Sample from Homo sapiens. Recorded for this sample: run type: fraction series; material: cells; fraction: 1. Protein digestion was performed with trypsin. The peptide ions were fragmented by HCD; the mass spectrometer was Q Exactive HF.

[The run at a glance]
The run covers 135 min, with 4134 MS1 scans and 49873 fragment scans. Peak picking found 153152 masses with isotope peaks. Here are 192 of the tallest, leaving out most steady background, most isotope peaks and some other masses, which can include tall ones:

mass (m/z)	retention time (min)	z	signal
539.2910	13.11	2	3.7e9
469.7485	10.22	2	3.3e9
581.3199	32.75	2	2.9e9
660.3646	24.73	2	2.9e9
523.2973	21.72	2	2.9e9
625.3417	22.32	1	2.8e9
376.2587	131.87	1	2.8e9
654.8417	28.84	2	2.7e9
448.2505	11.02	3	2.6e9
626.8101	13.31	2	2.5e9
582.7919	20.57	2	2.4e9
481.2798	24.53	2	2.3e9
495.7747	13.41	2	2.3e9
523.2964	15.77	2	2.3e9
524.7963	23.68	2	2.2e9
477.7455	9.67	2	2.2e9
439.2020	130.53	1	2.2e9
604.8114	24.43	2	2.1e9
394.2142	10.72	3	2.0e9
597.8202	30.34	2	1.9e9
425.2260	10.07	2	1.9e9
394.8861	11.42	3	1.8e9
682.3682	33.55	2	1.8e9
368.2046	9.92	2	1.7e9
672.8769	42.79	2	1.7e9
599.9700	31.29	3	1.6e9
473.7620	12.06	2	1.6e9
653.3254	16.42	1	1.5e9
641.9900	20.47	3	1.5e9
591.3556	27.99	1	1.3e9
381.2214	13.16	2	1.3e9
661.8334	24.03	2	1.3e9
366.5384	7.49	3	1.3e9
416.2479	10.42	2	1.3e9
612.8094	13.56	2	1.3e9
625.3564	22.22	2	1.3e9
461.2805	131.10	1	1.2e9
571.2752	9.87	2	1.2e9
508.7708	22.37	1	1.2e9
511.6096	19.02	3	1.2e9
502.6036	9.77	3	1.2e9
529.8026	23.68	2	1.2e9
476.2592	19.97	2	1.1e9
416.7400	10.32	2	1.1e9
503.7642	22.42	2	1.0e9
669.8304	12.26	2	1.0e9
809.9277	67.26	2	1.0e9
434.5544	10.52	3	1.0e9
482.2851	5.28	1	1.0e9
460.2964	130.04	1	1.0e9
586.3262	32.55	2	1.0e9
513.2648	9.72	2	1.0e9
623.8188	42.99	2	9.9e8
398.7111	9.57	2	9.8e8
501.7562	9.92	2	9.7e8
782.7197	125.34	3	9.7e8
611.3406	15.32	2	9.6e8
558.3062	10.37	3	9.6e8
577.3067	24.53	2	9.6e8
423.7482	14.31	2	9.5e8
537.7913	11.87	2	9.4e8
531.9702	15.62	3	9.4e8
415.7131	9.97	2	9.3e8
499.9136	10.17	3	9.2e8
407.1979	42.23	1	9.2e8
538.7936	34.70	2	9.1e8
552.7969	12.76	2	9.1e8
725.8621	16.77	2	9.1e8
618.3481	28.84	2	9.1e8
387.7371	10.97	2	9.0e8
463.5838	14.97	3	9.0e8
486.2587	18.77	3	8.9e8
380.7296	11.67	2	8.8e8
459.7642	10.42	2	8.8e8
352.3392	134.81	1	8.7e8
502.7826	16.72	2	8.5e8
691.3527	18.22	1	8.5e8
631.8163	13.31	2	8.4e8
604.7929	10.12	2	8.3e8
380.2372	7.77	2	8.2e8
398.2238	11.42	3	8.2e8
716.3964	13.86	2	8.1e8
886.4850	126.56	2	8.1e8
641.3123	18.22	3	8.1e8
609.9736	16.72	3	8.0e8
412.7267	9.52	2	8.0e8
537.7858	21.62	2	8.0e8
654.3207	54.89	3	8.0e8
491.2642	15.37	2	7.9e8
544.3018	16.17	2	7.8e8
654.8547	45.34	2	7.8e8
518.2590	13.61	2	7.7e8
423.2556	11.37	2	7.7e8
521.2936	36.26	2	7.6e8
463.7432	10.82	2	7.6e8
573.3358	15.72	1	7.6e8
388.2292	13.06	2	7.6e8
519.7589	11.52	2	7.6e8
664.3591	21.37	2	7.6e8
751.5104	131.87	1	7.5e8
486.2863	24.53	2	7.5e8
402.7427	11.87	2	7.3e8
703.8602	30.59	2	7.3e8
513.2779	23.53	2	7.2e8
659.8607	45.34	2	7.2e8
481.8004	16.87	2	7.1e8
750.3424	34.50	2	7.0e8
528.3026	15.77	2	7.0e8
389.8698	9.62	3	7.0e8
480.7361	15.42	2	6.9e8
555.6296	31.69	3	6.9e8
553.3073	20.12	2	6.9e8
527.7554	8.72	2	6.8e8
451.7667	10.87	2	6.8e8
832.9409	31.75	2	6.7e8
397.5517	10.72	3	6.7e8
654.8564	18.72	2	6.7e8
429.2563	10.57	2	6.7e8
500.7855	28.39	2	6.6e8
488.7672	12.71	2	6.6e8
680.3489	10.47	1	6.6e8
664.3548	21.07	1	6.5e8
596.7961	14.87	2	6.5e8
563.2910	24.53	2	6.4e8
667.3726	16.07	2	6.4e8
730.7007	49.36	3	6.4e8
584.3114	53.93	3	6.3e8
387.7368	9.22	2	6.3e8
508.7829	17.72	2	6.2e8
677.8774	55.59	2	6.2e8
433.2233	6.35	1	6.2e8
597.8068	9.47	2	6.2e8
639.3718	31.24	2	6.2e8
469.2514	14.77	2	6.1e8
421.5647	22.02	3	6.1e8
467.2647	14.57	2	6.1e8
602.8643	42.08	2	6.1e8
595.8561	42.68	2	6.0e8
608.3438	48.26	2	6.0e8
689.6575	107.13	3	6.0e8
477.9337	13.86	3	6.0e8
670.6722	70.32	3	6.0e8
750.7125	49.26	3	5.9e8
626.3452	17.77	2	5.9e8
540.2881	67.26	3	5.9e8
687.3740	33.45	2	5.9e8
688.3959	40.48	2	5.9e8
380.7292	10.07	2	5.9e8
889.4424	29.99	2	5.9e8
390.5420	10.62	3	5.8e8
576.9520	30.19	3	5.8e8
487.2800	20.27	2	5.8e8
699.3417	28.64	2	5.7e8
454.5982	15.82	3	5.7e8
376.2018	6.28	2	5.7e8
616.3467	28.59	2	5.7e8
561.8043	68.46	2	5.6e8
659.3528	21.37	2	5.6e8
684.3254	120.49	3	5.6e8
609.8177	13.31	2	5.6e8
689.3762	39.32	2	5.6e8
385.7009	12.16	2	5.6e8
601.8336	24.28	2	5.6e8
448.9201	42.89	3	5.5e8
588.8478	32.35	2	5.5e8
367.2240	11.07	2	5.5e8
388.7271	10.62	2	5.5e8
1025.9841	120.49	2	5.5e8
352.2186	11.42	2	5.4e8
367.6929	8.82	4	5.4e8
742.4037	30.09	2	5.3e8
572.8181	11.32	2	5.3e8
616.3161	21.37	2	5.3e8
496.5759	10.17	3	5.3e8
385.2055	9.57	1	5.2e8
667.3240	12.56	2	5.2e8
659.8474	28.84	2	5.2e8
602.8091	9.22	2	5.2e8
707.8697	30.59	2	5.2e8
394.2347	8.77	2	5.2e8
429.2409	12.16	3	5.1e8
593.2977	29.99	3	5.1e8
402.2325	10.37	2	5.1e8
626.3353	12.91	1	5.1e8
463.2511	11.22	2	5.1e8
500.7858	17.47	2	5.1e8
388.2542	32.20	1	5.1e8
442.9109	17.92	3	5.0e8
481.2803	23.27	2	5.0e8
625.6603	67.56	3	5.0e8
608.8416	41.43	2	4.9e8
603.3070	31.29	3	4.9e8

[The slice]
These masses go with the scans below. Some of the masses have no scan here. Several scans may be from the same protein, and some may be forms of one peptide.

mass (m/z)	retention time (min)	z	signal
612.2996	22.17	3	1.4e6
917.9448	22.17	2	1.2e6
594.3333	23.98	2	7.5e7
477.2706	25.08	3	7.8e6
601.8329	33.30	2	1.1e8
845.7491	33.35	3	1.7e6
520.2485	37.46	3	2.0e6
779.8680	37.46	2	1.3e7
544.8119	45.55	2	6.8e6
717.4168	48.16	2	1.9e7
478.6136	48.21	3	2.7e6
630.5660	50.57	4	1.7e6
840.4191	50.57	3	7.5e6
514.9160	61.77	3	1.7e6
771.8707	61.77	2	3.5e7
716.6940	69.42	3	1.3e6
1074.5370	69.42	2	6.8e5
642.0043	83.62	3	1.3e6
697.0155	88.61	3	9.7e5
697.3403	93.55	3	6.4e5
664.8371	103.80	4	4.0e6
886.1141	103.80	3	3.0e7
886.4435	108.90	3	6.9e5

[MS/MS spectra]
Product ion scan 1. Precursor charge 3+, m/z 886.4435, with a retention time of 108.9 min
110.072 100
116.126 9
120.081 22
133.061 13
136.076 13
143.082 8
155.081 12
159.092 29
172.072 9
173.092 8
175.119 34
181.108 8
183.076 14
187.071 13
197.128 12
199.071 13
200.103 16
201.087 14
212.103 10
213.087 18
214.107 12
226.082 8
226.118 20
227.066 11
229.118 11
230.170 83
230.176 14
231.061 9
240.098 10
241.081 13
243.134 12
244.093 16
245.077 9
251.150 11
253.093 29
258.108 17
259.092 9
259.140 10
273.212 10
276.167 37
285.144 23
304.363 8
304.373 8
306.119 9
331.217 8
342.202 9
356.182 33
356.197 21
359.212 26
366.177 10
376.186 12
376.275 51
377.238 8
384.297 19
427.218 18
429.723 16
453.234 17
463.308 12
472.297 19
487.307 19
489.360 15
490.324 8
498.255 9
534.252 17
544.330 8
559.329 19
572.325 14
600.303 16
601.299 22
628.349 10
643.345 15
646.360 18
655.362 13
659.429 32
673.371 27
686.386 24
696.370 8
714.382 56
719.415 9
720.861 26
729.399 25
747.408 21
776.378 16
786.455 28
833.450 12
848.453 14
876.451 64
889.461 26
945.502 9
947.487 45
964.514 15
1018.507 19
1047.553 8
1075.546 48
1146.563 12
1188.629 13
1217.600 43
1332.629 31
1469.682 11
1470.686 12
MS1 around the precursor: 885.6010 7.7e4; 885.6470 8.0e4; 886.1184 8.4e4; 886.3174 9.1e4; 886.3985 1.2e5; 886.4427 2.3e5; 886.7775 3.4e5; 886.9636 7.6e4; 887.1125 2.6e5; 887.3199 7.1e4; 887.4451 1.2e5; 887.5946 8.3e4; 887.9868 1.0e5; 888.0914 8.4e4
Ion assignments:
110.072: Imm-H
175.119: y1
230.170: intact tag
259.140: y2-NH3
276.167: y2
331.217: a1
359.212: b1
366.177: LHD internal
472.297: b2
534.252: y4
559.329: b3
600.303: y10-H2O^2
628.349: b4-H2O
646.360: b4
719.415: a5
720.861: b11^2
729.399: b5-H2O
747.408: b5
776.378: y6
848.453: a6
876.451: b6
889.461: y7
947.487: b7
1018.507: y8
1047.553: a8
1075.546: b8
1146.563: y9
1188.629: b9
1217.600: y10
1332.629: y11
1469.682: y12
1470.686: y12 13C
Matches:
* (+229.16)-ELSSTEAQLHDAQELLQ(+0.98)EETR | 98%

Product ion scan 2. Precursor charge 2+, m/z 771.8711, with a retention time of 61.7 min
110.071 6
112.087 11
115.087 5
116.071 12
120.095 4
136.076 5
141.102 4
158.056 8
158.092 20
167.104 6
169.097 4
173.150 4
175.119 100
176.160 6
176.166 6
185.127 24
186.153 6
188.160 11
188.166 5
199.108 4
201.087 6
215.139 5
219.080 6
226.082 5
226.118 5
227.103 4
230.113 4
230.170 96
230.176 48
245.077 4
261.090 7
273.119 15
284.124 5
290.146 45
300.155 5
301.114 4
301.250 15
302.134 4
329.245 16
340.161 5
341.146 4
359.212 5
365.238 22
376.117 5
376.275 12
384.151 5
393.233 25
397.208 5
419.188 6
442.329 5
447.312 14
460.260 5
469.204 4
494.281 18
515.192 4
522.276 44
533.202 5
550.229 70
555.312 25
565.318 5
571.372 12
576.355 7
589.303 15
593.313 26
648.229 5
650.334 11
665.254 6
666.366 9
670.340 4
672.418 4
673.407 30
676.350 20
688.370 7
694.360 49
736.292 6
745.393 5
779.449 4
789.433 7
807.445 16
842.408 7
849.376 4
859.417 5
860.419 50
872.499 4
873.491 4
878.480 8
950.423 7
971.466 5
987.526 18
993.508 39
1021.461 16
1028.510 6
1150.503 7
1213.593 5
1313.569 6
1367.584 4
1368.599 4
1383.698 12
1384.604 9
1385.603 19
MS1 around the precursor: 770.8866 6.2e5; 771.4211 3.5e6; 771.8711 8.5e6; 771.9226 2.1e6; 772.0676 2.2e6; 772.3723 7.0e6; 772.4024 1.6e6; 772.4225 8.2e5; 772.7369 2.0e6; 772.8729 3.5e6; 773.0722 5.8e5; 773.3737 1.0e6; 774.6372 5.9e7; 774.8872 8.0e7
Ion assignments:
112.087: Imm-R-NH3
136.076: Imm-Y
158.092: y1-NH3
175.119: y1
185.127: IA internal
201.087: EA internal
215.139: TI internal
230.170: intact tag
245.077: ED internal
261.090: ME internal
273.119: y2-NH3
284.124: EAT-H2O internal
290.146: y2
300.155: IAD internal
302.134: EAT internal
365.238: a1
376.117: DME internal
393.233: b1
419.188: y3
494.281: a2
522.276: b2
533.202: y4-NH3
550.229: y4
565.318: a3
593.313: b3
648.229: y5-NH3
665.254: y5
666.366: a4
676.350: b4-H2O
694.360: b4
736.292: y6
779.449: a5
789.433: b5-H2O
807.445: b5
849.376: y7
878.480: b6
950.423: y8
993.508: b7
1021.461: y9
1150.503: y10
Matches:
* (+229.16)-YEATIADMEDR | 99%

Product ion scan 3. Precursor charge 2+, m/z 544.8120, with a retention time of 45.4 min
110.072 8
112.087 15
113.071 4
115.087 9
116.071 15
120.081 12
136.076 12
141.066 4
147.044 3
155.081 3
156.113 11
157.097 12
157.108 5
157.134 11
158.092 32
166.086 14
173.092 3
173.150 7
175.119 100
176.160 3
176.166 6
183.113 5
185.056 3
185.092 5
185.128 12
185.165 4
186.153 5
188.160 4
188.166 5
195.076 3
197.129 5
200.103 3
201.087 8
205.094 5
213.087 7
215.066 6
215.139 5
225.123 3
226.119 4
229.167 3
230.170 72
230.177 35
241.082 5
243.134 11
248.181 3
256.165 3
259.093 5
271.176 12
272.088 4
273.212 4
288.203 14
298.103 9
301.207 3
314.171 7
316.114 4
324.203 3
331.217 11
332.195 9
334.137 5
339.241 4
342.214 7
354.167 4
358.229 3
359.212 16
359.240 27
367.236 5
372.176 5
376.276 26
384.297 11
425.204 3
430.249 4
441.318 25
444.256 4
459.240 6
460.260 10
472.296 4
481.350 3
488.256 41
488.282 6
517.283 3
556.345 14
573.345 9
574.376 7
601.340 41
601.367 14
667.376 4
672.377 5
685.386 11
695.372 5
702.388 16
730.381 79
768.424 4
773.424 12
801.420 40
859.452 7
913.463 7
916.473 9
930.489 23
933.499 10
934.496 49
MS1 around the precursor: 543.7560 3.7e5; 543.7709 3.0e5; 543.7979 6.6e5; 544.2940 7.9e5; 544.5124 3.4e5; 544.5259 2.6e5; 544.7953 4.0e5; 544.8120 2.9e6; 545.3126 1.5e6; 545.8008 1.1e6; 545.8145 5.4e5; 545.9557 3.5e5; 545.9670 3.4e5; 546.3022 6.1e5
Ion assignments:
112.087: Imm-R-NH3
157.108: y1-H2O
158.092: y1-NH3
175.119: y1
230.170: intact tag
271.176: y2-NH3
288.203: y2
314.171: LEA internal
331.217: a1
342.214: y3-NH3
354.167: ELE-H2O internal
359.212: b1
359.240: y3
372.176: ELE internal
460.260: a2
488.256: b2
488.282: y4
573.345: a3
601.340: b3
601.367: y5
702.388: a4
730.381: b4
773.424: a5
801.420: b5
Matches:
* (+229.16)-EELEALR | 98%

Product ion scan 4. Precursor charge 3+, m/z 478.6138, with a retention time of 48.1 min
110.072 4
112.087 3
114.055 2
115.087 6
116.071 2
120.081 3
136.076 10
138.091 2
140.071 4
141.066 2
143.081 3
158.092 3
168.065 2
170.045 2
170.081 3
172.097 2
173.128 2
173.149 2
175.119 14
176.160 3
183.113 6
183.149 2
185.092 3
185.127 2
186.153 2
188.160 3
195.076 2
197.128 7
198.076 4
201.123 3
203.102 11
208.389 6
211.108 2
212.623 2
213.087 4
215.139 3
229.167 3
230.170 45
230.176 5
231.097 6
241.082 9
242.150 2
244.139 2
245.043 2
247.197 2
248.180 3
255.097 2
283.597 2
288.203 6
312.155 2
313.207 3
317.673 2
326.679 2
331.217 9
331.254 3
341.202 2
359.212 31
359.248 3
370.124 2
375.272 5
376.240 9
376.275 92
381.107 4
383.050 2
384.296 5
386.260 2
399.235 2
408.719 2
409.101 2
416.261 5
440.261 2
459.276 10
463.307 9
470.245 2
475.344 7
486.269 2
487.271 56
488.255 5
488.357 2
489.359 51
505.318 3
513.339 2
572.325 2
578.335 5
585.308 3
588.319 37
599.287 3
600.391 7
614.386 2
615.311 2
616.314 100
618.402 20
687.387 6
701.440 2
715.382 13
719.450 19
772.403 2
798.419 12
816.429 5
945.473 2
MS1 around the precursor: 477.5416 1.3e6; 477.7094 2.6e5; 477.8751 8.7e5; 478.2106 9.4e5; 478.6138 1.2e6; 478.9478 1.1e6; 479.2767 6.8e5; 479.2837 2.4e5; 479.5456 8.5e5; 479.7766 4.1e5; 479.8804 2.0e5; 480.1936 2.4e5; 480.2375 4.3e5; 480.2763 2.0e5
Ion assignments:
173.128: VT-CO internal
183.113: VT-H2O internal
201.123: VT internal
203.102: TE-CO internal
213.087: TE-H2O internal
230.170: intact tag
231.097: TE internal
331.217: a1
359.212: b1
359.248: y1-NH3
376.275: y1
459.276: a2
470.245: b2-NH3
487.271: b2
489.359: y2
588.319: a3
599.287: b3-NH3
600.391: y3-H2O
616.314: b3
618.402: y3
687.387: a4
701.440: y4-H2O
715.382: b4
719.450: y4
798.419: b5-H2O
816.429: b5
945.473: b6
Matches:
* (+229.16)-EQEVTELK(+229.16) | 99%

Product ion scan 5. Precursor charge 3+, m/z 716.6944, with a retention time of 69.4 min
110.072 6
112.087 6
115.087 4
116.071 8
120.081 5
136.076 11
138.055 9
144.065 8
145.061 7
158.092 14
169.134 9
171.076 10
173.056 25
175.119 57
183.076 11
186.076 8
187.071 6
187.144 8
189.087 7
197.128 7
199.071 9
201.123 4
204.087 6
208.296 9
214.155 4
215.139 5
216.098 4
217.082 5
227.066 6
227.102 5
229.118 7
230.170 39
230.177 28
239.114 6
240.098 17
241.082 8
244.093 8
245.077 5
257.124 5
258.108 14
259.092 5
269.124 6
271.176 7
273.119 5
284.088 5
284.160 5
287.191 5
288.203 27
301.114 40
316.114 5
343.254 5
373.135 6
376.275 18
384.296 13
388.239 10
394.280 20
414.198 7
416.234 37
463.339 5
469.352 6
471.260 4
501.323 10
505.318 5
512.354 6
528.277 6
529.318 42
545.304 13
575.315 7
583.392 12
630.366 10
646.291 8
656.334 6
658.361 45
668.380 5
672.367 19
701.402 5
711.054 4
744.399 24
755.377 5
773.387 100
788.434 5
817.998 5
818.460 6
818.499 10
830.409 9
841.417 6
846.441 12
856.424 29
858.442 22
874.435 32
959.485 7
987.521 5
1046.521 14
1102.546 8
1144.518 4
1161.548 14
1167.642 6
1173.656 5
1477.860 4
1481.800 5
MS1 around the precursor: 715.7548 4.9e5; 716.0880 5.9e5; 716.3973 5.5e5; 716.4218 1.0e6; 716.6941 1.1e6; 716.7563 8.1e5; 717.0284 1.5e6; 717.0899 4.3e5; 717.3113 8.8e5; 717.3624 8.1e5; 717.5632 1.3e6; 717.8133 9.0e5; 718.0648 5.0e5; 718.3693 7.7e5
Ion assignments:
112.087: Imm-R-NH3
158.092: y1-NH3
171.076: ST-H2O internal
175.119: y1
187.144: TL-CO internal
189.087: ST internal
197.128: TL-H2O internal
199.071: DT-H2O internal
201.123: LD-CO internal
215.139: TL internal
216.098: TN internal
217.082: DT internal
227.066: ED-H2O internal
229.118: LD internal
230.170: intact tag
240.098: QE-H2O internal
245.077: ED internal
257.124: QQ internal
258.108: QE internal
271.176: y2-NH3
287.191: b1
288.203: y2
388.239: a2
416.234: b2
501.323: a3
528.277: y4-NH3
529.318: b3
545.304: y4
630.366: a4
656.334: y5-NH3
658.361: b4
744.399: y6
755.377: b5-H2O
773.387: b5
841.417: y7-NH3
846.441: a6
856.424: b6-H2O
858.442: y7
874.435: b6
959.485: y8
987.521: b7
1046.521: y9
1102.546: b8
1144.518: y10-NH3
1161.548: y10
Matches:
* (+229.16)-GELEDTLDSTNAQQELR | 99%

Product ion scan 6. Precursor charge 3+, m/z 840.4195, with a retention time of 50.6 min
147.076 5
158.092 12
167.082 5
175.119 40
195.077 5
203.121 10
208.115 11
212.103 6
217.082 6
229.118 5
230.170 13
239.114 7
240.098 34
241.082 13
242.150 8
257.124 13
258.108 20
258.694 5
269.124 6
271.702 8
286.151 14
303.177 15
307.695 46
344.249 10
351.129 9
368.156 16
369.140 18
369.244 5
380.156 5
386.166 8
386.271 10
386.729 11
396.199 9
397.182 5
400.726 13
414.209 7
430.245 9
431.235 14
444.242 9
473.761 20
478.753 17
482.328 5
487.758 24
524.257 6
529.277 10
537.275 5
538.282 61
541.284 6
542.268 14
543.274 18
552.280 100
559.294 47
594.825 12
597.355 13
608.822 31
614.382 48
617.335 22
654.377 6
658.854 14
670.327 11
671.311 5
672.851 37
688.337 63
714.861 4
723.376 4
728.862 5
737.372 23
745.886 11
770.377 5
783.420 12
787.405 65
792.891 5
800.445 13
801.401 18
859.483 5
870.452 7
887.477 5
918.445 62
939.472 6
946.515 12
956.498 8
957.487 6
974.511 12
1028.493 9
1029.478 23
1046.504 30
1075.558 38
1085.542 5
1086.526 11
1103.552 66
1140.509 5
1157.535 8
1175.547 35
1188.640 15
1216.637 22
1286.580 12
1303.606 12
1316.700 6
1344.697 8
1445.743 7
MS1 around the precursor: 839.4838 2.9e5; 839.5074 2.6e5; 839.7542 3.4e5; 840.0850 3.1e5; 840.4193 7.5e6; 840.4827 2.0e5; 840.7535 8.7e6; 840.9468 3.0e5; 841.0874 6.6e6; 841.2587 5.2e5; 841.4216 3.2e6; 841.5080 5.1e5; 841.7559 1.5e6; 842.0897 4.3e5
Ion assignments:
158.092: y1-NH3
175.119: y1
217.082: ES internal
229.118: LD internal
230.170: intact tag
240.098: QE-H2O internal
242.150: LQ internal
257.124: QQ internal
258.108: QE internal
286.151: y2-NH3
303.177: y2
307.695: b3^2
368.156: QEQ-H2O internal
386.166: QEQ internal
386.271: b1
400.726: b5^2
414.209: y3-NH3
431.235: y3
444.242: b6^2
478.753: b7-H2O^2
482.328: b2-NH3
487.758: b7^2
541.284: y4-H2O
542.268: y4-NH3
543.274: b8-H2O^2
552.280: b8^2
559.294: y4
597.355: b3-NH3
608.822: b9^2
614.382: b3
654.377: b4-NH3
670.327: y5-H2O
671.311: y5-NH3
672.851: b10^2
688.337: y5
728.862: b11-NH3^2
737.372: b11^2
770.377: y6-NH3
783.420: b5-NH3
787.405: y6
792.891: b12-NH3^2
800.445: b5
801.401: b12^2
859.483: a6
870.452: b6-NH3
887.477: b6
918.445: y7
946.515: a7
956.498: b7-H2O
957.487: b7-NH3
974.511: b7
1028.493: y8-H2O
1029.478: y8-NH3
1046.504: y8
1075.558: a8
1085.542: b8-H2O
1086.526: b8-NH3
1103.552: b8
1157.535: y9-H2O
1175.547: y9
1188.640: a9
1216.637: b9
1286.580: y10-NH3
1303.606: y10
1316.700: a10
1344.697: b10
Matches:
* (+229.16)-RLDGESSELQEQMVEQQQR | 99%

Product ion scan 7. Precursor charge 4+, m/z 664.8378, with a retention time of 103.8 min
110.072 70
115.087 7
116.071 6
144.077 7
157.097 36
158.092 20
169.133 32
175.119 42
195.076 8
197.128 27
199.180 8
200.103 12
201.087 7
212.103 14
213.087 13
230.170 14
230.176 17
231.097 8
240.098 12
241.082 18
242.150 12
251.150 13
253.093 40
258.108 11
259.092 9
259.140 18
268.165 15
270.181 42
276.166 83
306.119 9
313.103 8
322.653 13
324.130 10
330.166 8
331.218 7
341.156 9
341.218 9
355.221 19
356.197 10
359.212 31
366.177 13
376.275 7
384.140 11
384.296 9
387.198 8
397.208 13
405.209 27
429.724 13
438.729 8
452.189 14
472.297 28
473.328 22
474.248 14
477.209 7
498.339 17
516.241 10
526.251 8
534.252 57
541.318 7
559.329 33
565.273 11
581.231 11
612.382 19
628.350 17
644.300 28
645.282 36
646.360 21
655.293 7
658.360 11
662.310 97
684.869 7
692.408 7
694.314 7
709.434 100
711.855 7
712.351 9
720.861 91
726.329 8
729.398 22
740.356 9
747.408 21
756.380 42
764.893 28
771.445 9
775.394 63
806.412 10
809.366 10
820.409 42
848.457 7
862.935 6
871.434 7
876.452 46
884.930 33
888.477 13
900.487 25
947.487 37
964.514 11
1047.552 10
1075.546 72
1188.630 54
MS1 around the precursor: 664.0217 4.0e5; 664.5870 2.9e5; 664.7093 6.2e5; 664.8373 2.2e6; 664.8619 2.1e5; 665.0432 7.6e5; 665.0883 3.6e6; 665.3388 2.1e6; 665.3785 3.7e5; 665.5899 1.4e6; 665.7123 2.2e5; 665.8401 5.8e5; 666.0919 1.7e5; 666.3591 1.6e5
Relative to scan 1, the neutral mass is about 0.99 Da lighter. Recurring here: that scan's b6, b7, b8, b9, b11^2, y1, y2 and y4. Moved by the same mass: scan 1's y6 to 775.394, y7 to 888.477.
Ion assignments:
110.072: Imm-H
158.092: y1-NH3
175.119: y1
200.103: AQ internal
201.087: EA internal
213.087: TE-H2O internal
230.170: intact tag
231.097: TE internal
240.098: QE-H2O internal
241.082: EE-H2O internal
242.150: QL internal
251.150: LH internal
253.093: HD internal
258.108: QE internal
259.092: EE internal
259.140: y2-NH3
276.166: y2
322.653: y5-H2O^2
324.130: HDA internal
331.218: a1
359.212: b1
366.177: LHD internal
387.198: y3-H2O
405.209: y3
452.189: HDAQ internal
472.297: b2
516.241: y4-H2O
534.252: y4
541.318: b3-H2O
559.329: b3
628.350: b4-H2O
644.300: y5-H2O
645.282: y5-NH3
646.360: b4
662.310: y5
711.855: b11-H2O^2
712.351: b11-NH3^2
720.861: b11^2
729.398: b5-H2O
747.408: b5
756.380: b12^2
775.394: y6
820.409: b13^2
848.457: a6
876.452: b6
884.930: b14^2
888.477: y7
947.487: b7
1047.552: a8
1075.546: b8
1188.630: b9
Matches:
* (+229.16)-ELSSTEAQLHDAQELLQEETR | 99%

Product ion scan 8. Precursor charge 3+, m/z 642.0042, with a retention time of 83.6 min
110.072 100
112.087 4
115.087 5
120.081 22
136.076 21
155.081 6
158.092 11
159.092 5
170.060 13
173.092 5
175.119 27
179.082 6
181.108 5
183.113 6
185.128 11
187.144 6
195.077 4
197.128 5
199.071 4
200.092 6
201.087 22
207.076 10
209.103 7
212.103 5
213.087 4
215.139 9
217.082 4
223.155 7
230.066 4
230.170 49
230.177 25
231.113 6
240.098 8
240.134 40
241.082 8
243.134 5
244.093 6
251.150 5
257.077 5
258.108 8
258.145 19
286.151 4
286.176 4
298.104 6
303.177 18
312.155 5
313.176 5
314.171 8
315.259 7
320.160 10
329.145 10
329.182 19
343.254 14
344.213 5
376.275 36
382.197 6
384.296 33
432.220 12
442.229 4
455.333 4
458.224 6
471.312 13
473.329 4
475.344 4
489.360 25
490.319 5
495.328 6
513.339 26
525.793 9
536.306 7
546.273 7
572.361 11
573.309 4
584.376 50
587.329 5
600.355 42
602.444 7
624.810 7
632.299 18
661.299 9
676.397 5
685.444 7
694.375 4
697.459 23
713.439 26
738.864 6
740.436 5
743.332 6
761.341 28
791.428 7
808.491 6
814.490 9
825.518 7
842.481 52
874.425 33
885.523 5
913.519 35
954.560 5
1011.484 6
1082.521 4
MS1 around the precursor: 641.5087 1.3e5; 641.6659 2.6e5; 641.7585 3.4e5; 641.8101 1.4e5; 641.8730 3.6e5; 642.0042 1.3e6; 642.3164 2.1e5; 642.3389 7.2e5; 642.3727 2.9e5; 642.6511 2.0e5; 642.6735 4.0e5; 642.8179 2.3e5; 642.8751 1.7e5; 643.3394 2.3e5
Ion assignments:
110.072: Imm-H
112.087: Imm-R-NH3
158.092: y1-NH3
175.119: y1
230.170: intact tag
240.098: EGA-H2O internal
258.108: EGA internal
286.151: y3-NH3
303.177: y3
314.171: LEA internal
315.259: a1
343.254: b1
432.220: y4
471.312: b2
525.793: b7^2
572.361: a3
600.355: b3
632.299: y6
685.444: a4
713.439: b4
743.332: y7-H2O
761.341: y7
814.490: a5
842.481: b5
874.425: y8
885.523: a6
913.519: b6
1011.484: y9
1082.521: y10
Matches:
* (+229.16)-IQELEAHLEAEEGAR | 99%

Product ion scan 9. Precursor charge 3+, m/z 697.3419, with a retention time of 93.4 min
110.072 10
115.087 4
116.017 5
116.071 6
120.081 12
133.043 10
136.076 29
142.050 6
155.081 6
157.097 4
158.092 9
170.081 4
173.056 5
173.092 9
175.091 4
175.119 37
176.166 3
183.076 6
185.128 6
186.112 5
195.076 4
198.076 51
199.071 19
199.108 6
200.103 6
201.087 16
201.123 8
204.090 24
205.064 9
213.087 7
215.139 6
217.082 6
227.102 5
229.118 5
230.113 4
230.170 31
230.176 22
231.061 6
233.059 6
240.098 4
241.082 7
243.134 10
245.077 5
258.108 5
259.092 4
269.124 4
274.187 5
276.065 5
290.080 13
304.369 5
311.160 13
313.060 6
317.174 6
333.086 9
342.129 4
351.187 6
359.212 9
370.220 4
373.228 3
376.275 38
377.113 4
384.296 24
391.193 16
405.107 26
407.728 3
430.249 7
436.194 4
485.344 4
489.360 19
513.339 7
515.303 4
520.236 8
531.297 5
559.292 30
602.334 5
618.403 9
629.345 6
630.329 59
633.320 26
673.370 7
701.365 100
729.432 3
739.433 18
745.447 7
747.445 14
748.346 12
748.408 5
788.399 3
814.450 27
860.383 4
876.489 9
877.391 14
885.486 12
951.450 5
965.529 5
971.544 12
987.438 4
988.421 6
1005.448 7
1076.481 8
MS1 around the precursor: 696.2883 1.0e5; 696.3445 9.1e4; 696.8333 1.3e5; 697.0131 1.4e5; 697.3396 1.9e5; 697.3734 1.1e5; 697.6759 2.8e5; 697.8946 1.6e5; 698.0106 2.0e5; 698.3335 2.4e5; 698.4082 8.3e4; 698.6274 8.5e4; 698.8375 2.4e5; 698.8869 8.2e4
Ion assignments:
158.092: y1-NH3
175.119: y1
230.170: intact tag
359.212: b1
391.193: y3
430.249: b2
520.236: y4
531.297: a3
559.292: b3
602.334: a4
630.329: b4
633.320: y5
673.370: a5
701.365: b5
748.346: y6
814.450: b6
877.391: y7
885.486: b7
987.438: y8-H2O
988.421: y8-NH3
1005.448: y8
1076.481: y9
Matches:
* (+229.16)-EAQ(+0.98)AALAEAQEDLESER | 99%

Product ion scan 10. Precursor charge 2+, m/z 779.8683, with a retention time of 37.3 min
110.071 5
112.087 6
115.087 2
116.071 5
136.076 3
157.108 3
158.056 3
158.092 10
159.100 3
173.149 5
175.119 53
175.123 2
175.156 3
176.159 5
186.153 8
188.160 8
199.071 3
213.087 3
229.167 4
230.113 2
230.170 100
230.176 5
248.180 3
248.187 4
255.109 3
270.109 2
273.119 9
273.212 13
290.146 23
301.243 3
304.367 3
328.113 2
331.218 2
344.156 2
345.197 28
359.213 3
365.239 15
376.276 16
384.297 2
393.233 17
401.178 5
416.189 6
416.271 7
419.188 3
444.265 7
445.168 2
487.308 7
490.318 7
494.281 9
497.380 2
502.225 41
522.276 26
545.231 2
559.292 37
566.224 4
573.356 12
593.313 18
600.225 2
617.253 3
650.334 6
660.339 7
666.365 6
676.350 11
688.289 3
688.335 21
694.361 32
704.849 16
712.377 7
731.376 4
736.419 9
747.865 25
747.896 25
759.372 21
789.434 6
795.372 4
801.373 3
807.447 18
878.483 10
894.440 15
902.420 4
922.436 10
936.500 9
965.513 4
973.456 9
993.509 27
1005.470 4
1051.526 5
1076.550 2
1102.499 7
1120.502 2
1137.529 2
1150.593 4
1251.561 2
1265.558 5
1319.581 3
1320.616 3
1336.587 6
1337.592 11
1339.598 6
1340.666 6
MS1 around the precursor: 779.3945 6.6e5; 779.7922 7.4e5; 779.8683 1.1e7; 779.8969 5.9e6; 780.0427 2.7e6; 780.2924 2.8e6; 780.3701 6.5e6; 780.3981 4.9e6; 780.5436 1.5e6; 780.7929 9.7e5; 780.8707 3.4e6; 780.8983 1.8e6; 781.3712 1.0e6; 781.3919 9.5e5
Relative to scan 2, the neutral mass is about 15.99 Da heavier. The peaks in common include scan 2's b3, b4, b5, b6, b7, y1, y2 and y3. Moved by the same mass: scan 2's y4 to 566.224.
Ion assignments:
112.087: Imm-R-NH3
136.076: Imm-Y
157.108: y1-H2O
158.092: y1-NH3
175.119: y1
230.170: intact tag
273.119: y2-NH3
290.146: y2
365.239: a1
393.233: b1
401.178: y3-H2O
419.188: y3
494.281: a2
502.225: y4-CH4SO
522.276: b2
566.224: y4
593.313: b3
617.253: y5-CH4SO
666.365: a4
676.350: b4-H2O
688.289: y6-CH4SO
694.361: b4
747.865: prec-CH4SO^2
789.434: b5-H2O
801.373: y7-CH4SO
807.447: b5
878.483: b6
902.420: y8-CH4SO
965.513: a7
973.456: y9-CH4SO
993.509: b7
1076.550: b8-CH4SO
1102.499: y10-CH4SO
1320.616: b10-CH4SO
Matches:
* (+229.16)-YEATIADM(+15.99)EDR | 99%

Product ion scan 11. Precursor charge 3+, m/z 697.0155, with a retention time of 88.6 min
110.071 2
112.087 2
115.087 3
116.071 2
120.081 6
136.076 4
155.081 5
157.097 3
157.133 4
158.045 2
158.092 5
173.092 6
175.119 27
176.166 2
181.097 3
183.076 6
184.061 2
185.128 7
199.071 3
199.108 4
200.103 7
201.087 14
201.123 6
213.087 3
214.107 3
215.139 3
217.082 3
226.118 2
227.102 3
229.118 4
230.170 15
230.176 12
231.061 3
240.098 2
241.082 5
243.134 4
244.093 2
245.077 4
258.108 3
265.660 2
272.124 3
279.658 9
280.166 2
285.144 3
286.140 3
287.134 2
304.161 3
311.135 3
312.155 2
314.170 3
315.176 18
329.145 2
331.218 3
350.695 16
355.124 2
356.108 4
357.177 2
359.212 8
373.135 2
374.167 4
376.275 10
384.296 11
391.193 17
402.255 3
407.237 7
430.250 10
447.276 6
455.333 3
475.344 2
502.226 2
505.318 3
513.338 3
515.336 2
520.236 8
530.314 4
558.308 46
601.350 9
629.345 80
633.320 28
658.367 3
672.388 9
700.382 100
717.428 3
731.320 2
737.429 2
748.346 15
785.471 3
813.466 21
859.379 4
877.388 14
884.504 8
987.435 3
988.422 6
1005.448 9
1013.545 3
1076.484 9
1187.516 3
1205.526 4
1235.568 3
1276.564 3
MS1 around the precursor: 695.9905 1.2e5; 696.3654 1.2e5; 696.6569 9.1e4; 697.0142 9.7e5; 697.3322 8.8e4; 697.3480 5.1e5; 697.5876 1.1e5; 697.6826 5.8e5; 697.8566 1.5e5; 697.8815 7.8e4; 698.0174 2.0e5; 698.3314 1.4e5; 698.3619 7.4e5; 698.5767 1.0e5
Relative to scan 9, this peptide measures about 0.98 Da lighter. The peaks in common include that scan's y1, y3, y4, y5, y6, y7, y8 and y9. Shifted by that mass: that scan's b3 to 558.308, b4 to 629.345, b5 to 700.382, b6 to 813.466, b7 to 884.504.
Ion assignments:
112.087: Imm-R-NH3
157.133: AL-CO internal
158.092: y1-NH3
173.092: AE-CO internal
175.119: y1
183.076: AE-H2O internal
185.128: AL internal
199.071: ES-H2O internal
200.103: AQ internal
201.087: AE internal
201.123: DL-CO internal
215.139: LE-CO internal
217.082: ES internal
229.118: DL internal
230.170: intact tag
240.098: QE-H2O internal
243.134: LE internal
245.077: ED internal
258.108: QE internal
272.124: AEA internal
287.134: y2-NH3
304.161: y2
311.135: EAQ-H2O internal
314.170: LAE internal
329.145: EAQ internal
331.218: a1
355.124: QED-H2O internal
359.212: b1
373.135: QED internal
374.167: y3-NH3
391.193: y3
402.255: a2
430.250: b2
502.226: y4-H2O
520.236: y4
530.314: a3
558.308: b3
601.350: a4
629.345: b4
633.320: y5
672.388: a5
700.382: b5
731.320: y6-NH3
748.346: y6
785.471: a6
813.466: b6
859.379: y7-H2O
877.388: y7
884.504: b7
987.435: y8-H2O
988.422: y8-NH3
1005.448: y8
1013.545: b8
1076.484: y9
1187.516: y10-H2O
1205.526: y10
1276.564: y11
Matches:
* (+229.16)-EAQAALAEAQEDLESER | 99%

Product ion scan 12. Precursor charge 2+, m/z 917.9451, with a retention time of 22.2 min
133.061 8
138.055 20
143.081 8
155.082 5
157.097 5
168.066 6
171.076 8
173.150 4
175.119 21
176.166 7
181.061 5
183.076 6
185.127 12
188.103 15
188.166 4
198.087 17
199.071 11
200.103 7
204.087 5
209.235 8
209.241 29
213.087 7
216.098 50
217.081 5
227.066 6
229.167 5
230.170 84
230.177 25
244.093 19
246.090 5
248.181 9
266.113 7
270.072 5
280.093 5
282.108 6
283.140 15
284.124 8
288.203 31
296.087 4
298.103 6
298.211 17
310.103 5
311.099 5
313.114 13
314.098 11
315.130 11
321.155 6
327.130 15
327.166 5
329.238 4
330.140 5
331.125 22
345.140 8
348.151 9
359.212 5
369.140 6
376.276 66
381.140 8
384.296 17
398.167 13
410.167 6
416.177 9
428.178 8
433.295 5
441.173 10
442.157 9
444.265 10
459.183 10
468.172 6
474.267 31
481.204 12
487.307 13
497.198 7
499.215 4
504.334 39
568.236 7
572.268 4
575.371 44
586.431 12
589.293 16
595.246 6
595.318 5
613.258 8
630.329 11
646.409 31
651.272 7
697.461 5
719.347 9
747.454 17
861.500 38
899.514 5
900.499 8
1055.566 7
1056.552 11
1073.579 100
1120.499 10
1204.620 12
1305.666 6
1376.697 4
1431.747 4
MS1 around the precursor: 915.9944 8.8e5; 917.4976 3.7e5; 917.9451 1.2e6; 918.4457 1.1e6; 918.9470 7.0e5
Ion assignments:
143.081: AA internal
188.103: a2
198.087: b2-H2O
199.071: b2-NH3
200.103: QA internal
213.087: PD internal
216.098: b2
217.081: TD internal
230.170: intact tag
244.093: DQ internal
313.114: b3-H2O
314.098: b3-NH3
315.130: DQA internal
327.130: PDN internal
331.125: b3
345.140: TDQ internal
376.276: y1
416.177: TDQA internal
428.178: PDNT internal
441.173: b4-H2O
442.157: b4-NH3
459.183: b4
487.307: y2-NH3
499.215: PDNTA internal
504.334: y2
575.371: y3
613.258: b6-H2O
646.409: y4
747.454: y5
861.500: y6
1055.566: y8-H2O
1056.552: y8-NH3
1073.579: y8
1204.620: y9
1305.666: y10
1376.697: y11
Matches:
* NTDQATMPDNTAAQK(+229.16) | 99%

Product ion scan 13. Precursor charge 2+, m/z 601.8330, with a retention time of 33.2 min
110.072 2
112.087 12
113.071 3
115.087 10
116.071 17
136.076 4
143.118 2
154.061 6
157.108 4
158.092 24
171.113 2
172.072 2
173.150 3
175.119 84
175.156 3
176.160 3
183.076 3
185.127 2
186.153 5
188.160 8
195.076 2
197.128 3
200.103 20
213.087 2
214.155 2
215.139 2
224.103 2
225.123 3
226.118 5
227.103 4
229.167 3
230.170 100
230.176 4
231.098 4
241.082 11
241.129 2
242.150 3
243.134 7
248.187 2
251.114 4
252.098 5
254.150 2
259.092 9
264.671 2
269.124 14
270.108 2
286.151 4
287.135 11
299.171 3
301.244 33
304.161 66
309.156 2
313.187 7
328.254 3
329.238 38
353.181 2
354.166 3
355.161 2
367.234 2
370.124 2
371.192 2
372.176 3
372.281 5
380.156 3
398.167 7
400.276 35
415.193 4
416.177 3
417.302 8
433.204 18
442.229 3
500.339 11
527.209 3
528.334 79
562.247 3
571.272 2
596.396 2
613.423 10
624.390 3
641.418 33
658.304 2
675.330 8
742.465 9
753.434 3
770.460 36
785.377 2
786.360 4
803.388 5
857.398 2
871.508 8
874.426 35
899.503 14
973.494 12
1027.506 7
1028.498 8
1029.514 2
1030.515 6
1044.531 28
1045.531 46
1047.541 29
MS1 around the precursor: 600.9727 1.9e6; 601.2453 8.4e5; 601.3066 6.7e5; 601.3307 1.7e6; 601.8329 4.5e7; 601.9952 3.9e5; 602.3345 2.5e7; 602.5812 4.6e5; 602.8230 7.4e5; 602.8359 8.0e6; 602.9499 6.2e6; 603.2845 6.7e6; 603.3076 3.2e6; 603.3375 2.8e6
Ion assignments:
112.087: Imm-R-NH3
157.108: y1-H2O
158.092: y1-NH3
175.119: y1
200.103: AQ internal
214.155: QL-CO internal
215.139: LE-CO internal
225.123: LE-H2O internal
230.170: intact tag
231.098: EE-CO internal
241.082: EE-H2O internal
242.150: QL internal
243.134: LE internal
259.092: EE internal
286.151: y2-H2O
287.135: y2-NH3
301.244: a1
304.161: y2
313.187: AQL internal
329.238: b1
353.181: QLE-H2O internal
354.166: LEE-H2O internal
371.192: QLE internal
372.176: LEE internal
372.281: a2
400.276: b2
415.193: y3-H2O
416.177: y3-NH3
433.204: y3
442.229: AQLE internal
500.339: a3
528.334: b3
562.247: y4
613.423: a4
624.390: b4-NH3
641.418: b4
658.304: y5-NH3
675.330: y5
742.465: a5
753.434: b5-NH3
770.460: b5
785.377: y6-H2O
786.360: y6-NH3
803.388: y6
857.398: y7-NH3
871.508: a6
874.426: y7
899.503: b6
Matches:
* (+229.16)-VAQLEEER | 99%

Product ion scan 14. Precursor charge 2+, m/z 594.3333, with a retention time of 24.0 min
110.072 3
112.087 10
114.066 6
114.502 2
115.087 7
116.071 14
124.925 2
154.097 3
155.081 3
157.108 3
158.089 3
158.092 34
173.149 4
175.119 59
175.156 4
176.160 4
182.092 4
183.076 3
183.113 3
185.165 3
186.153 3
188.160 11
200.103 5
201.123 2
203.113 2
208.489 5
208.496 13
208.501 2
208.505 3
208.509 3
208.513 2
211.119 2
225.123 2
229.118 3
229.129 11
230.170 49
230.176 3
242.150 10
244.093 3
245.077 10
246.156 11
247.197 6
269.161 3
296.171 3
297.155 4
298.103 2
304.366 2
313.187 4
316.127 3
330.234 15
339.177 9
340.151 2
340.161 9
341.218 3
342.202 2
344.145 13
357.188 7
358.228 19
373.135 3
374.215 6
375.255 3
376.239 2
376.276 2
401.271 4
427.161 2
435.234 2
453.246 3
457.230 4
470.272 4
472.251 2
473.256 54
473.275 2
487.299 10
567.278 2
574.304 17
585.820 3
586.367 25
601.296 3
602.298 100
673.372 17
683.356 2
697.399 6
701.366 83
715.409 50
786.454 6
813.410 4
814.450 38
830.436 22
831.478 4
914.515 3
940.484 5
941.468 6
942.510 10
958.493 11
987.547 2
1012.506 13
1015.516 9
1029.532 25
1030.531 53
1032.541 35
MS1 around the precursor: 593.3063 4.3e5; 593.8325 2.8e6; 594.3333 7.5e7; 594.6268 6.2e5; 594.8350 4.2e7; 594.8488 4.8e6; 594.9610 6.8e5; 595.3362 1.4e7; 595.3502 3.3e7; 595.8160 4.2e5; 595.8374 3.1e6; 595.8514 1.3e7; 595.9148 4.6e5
Ion assignments:
112.087: Imm-R-NH3
157.108: y1-H2O
158.092: y1-NH3
175.119: y1
200.103: QA internal
201.123: EV-CO internal
229.118: EV internal
229.129: y2-NH3
230.170: intact tag
242.150: LQ internal
245.077: DE internal
246.156: y2
313.187: LQA internal
330.234: a1
341.218: VLQ internal
342.202: EVL internal
344.145: DEV internal
357.188: y3-NH3
358.228: b1
374.215: y3
457.230: DEVL internal
470.272: y4-NH3
473.256: b2
487.299: y4
574.304: a3
585.820: prec-NH3^2
586.367: y5
602.298: b3
673.372: a4
683.356: b4-H2O
697.399: y6-H2O
701.366: b4
715.409: y6
786.454: a5
813.410: y7-NH3
814.450: b5
830.436: y7
914.515: a6
942.510: b6
Matches:
* (+229.16)-QDEVLQAR | 99%

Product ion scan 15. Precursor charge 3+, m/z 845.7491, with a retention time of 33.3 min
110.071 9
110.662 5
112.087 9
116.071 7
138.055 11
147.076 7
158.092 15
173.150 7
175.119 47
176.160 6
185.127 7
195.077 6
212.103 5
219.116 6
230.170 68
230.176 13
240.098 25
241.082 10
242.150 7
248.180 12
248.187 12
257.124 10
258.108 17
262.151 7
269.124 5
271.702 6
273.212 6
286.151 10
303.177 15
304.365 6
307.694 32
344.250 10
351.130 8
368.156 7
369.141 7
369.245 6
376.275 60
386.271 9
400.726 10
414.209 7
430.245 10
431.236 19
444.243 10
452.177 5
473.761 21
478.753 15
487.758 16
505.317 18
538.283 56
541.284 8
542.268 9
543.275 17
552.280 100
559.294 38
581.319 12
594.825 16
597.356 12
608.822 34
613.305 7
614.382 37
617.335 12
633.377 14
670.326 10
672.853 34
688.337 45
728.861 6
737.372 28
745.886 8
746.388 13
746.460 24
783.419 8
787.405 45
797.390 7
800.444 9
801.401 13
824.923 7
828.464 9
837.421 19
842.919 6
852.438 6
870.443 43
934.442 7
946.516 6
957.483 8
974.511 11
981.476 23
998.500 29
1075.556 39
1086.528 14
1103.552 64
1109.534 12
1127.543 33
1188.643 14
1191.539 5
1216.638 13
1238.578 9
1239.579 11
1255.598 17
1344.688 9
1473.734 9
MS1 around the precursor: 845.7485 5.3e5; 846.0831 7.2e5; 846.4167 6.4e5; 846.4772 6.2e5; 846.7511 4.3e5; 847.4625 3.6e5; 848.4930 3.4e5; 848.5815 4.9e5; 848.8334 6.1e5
Relative to scan 6, the neutral mass is about 15.99 Da heavier. Recurring here: scan 6's b11^2, b12^2, y1, y2, y3, y4, y5 and y6. Moved by the same mass: scan 6's y7 to 934.442, y9 to 1191.539.
Ion assignments:
112.087: Imm-R-NH3
158.092: y1-NH3
175.119: y1
230.170: intact tag
240.098: QE-H2O internal
242.150: LQ internal
257.124: QQ internal
258.108: QE internal
286.151: y2-NH3
303.177: y2
307.694: b3^2
386.271: b1
400.726: b5^2
414.209: y3-NH3
431.236: y3
444.243: b6^2
478.753: b7-H2O^2
487.758: b7^2
541.284: y4-H2O
542.268: y4-NH3
543.275: b8-H2O^2
552.280: b8^2
559.294: y4
597.356: b3-NH3
608.822: b9^2
614.382: b3
670.326: y5-H2O
672.853: b10^2
688.337: y5
728.861: b11-NH3^2
737.372: b11^2
783.419: b5-NH3
787.405: y6
800.444: b5
801.401: b12^2
870.443: y7-CH4SO
934.442: y7
946.516: a7
957.483: b7-NH3
974.511: b7
998.500: y8-CH4SO
1075.556: a8
1086.528: b8-NH3
1103.552: b8
1127.543: y9-CH4SO
1188.643: a9
1191.539: y9
1216.638: b9
1255.598: y10-CH4SO
1344.688: b10
1473.734: b11
Matches:
* (+229.16)-RLDGESSELQEQM(+15.99)VEQQQR | 99%

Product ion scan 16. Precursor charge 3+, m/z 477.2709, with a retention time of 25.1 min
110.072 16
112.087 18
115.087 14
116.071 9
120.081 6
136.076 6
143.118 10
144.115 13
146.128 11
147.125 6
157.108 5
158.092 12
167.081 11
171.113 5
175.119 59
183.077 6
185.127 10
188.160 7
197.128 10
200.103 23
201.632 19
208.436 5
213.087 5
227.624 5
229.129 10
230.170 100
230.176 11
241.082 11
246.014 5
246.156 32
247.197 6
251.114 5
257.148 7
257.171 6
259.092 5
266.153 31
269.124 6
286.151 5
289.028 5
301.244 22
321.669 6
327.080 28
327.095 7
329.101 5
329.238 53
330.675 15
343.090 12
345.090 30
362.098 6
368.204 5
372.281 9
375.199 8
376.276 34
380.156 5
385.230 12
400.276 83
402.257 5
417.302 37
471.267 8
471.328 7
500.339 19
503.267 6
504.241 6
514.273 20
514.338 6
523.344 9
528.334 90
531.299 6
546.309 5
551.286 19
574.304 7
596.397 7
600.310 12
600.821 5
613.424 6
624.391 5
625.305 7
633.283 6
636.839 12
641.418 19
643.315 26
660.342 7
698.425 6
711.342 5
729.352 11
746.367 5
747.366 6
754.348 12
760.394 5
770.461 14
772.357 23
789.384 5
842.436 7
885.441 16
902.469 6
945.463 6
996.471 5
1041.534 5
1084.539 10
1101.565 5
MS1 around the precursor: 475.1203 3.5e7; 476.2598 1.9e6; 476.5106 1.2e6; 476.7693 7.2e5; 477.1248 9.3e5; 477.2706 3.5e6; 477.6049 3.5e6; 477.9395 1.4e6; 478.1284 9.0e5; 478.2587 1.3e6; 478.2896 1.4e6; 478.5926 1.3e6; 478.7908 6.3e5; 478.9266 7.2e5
Relative to scan 13, this peptide measures about 227.14 Da heavier. Shared peaks include that scan's b1, b2, b3, b4, b5 and y1. Shifted by that mass: that scan's y2 to 531.299 (y4 here), y3 to 660.342 (y5 here), y4 to 789.384 (y6 here), y5 to 902.469 (y7 here), y7 to 1101.565 (y9 here).
Ion assignments:
112.087: Imm-R-NH3
157.108: y1-H2O
158.092: y1-NH3
175.119: y1
200.103: AQ internal
201.632: y3^2
229.129: y2-NH3
230.170: intact tag
241.082: EE-H2O internal
246.156: y2
257.148: y4-H2O^2
259.092: EE internal
266.153: y4^2
286.151: ER internal
301.244: a1
321.669: y5-H2O^2
329.238: b1
330.675: y5^2
372.281: a2
385.230: y3-NH3
400.276: b2
402.257: y3
471.267: prec-H2O^3
500.339: a3
514.273: y4-NH3
528.334: b3
531.299: y4
551.286: y9^2
613.424: a4
624.391: b4-NH3
641.418: b4
643.315: y5-NH3
660.342: y5
770.461: b5
772.357: y6-NH3
789.384: y6
885.441: y7-NH3
902.469: y7
1084.539: y9-NH3
1101.565: y9
Matches:
* (+229.16)-VAQLEEERAR | 99%

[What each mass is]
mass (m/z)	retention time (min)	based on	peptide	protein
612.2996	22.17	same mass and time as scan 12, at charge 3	NTDQATMPDNTAAQK(+229.16)	MYH14
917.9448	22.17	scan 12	NTDQATMPDNTAAQK(+229.16)	MYH14
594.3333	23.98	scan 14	(+229.16)-QDEVLQAR	MYH14
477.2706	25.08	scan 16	(+229.16)-VAQLEEERAR	MYH14
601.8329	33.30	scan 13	(+229.16)-VAQLEEER	MYH14 (or a close relative)
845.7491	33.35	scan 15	(+229.16)-RLDGESSELQEQM(+15.99)VEQQQR	MYH14
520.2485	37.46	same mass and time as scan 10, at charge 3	(+229.16)-YEATIADM(+15.99)EDR	MYH14
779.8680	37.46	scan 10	(+229.16)-YEATIADM(+15.99)EDR	MYH14
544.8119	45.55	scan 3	(+229.16)-EELEALR	MYH14 (or a close relative)
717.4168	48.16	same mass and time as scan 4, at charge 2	(+229.16)-EQEVTELK(+229.16)	MYH14
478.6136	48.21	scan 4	(+229.16)-EQEVTELK(+229.16)	MYH14
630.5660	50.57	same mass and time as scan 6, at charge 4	(+229.16)-RLDGESSELQEQMVEQQQR	MYH14
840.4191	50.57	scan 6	(+229.16)-RLDGESSELQEQMVEQQQR	MYH14
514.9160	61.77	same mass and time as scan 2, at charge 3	(+229.16)-YEATIADMEDR	MYH14
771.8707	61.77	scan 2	(+229.16)-YEATIADMEDR	MYH14
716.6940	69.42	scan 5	(+229.16)-GELEDTLDSTNAQQELR	MYH14
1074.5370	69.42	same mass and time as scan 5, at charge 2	(+229.16)-GELEDTLDSTNAQQELR	MYH14
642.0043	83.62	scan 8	(+229.16)-IQELEAHLEAEEGAR	MYH14
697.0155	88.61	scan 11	(+229.16)-EAQAALAEAQEDLESER	MYH14
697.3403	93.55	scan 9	(+229.16)-EAQ(+0.98)AALAEAQEDLESER	MYH14
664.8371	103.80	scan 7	(+229.16)-ELSSTEAQLHDAQELLQEETR	MYH14
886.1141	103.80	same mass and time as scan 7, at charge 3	(+229.16)-ELSSTEAQLHDAQELLQEETR	MYH14
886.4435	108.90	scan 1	(+229.16)-ELSSTEAQLHDAQELLQ(+0.98)EETR	MYH14

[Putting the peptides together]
- Scans 1, 2, 3, 4, 5, 6, 7, 8, 9, 10, 11, 12, 13, 14, 15 and 16: 12 peptides of Myosin-14 (MYH14, Q7Z406). These scans cover residues 385-399, 867-874, 899-908, 969-983, 1049-1059, 1076-1094, 1132-1148, 1163-1186, 1190-1197 and 1326-1346 of its 1995 residues. 2 of the peptides could also come from a close relative.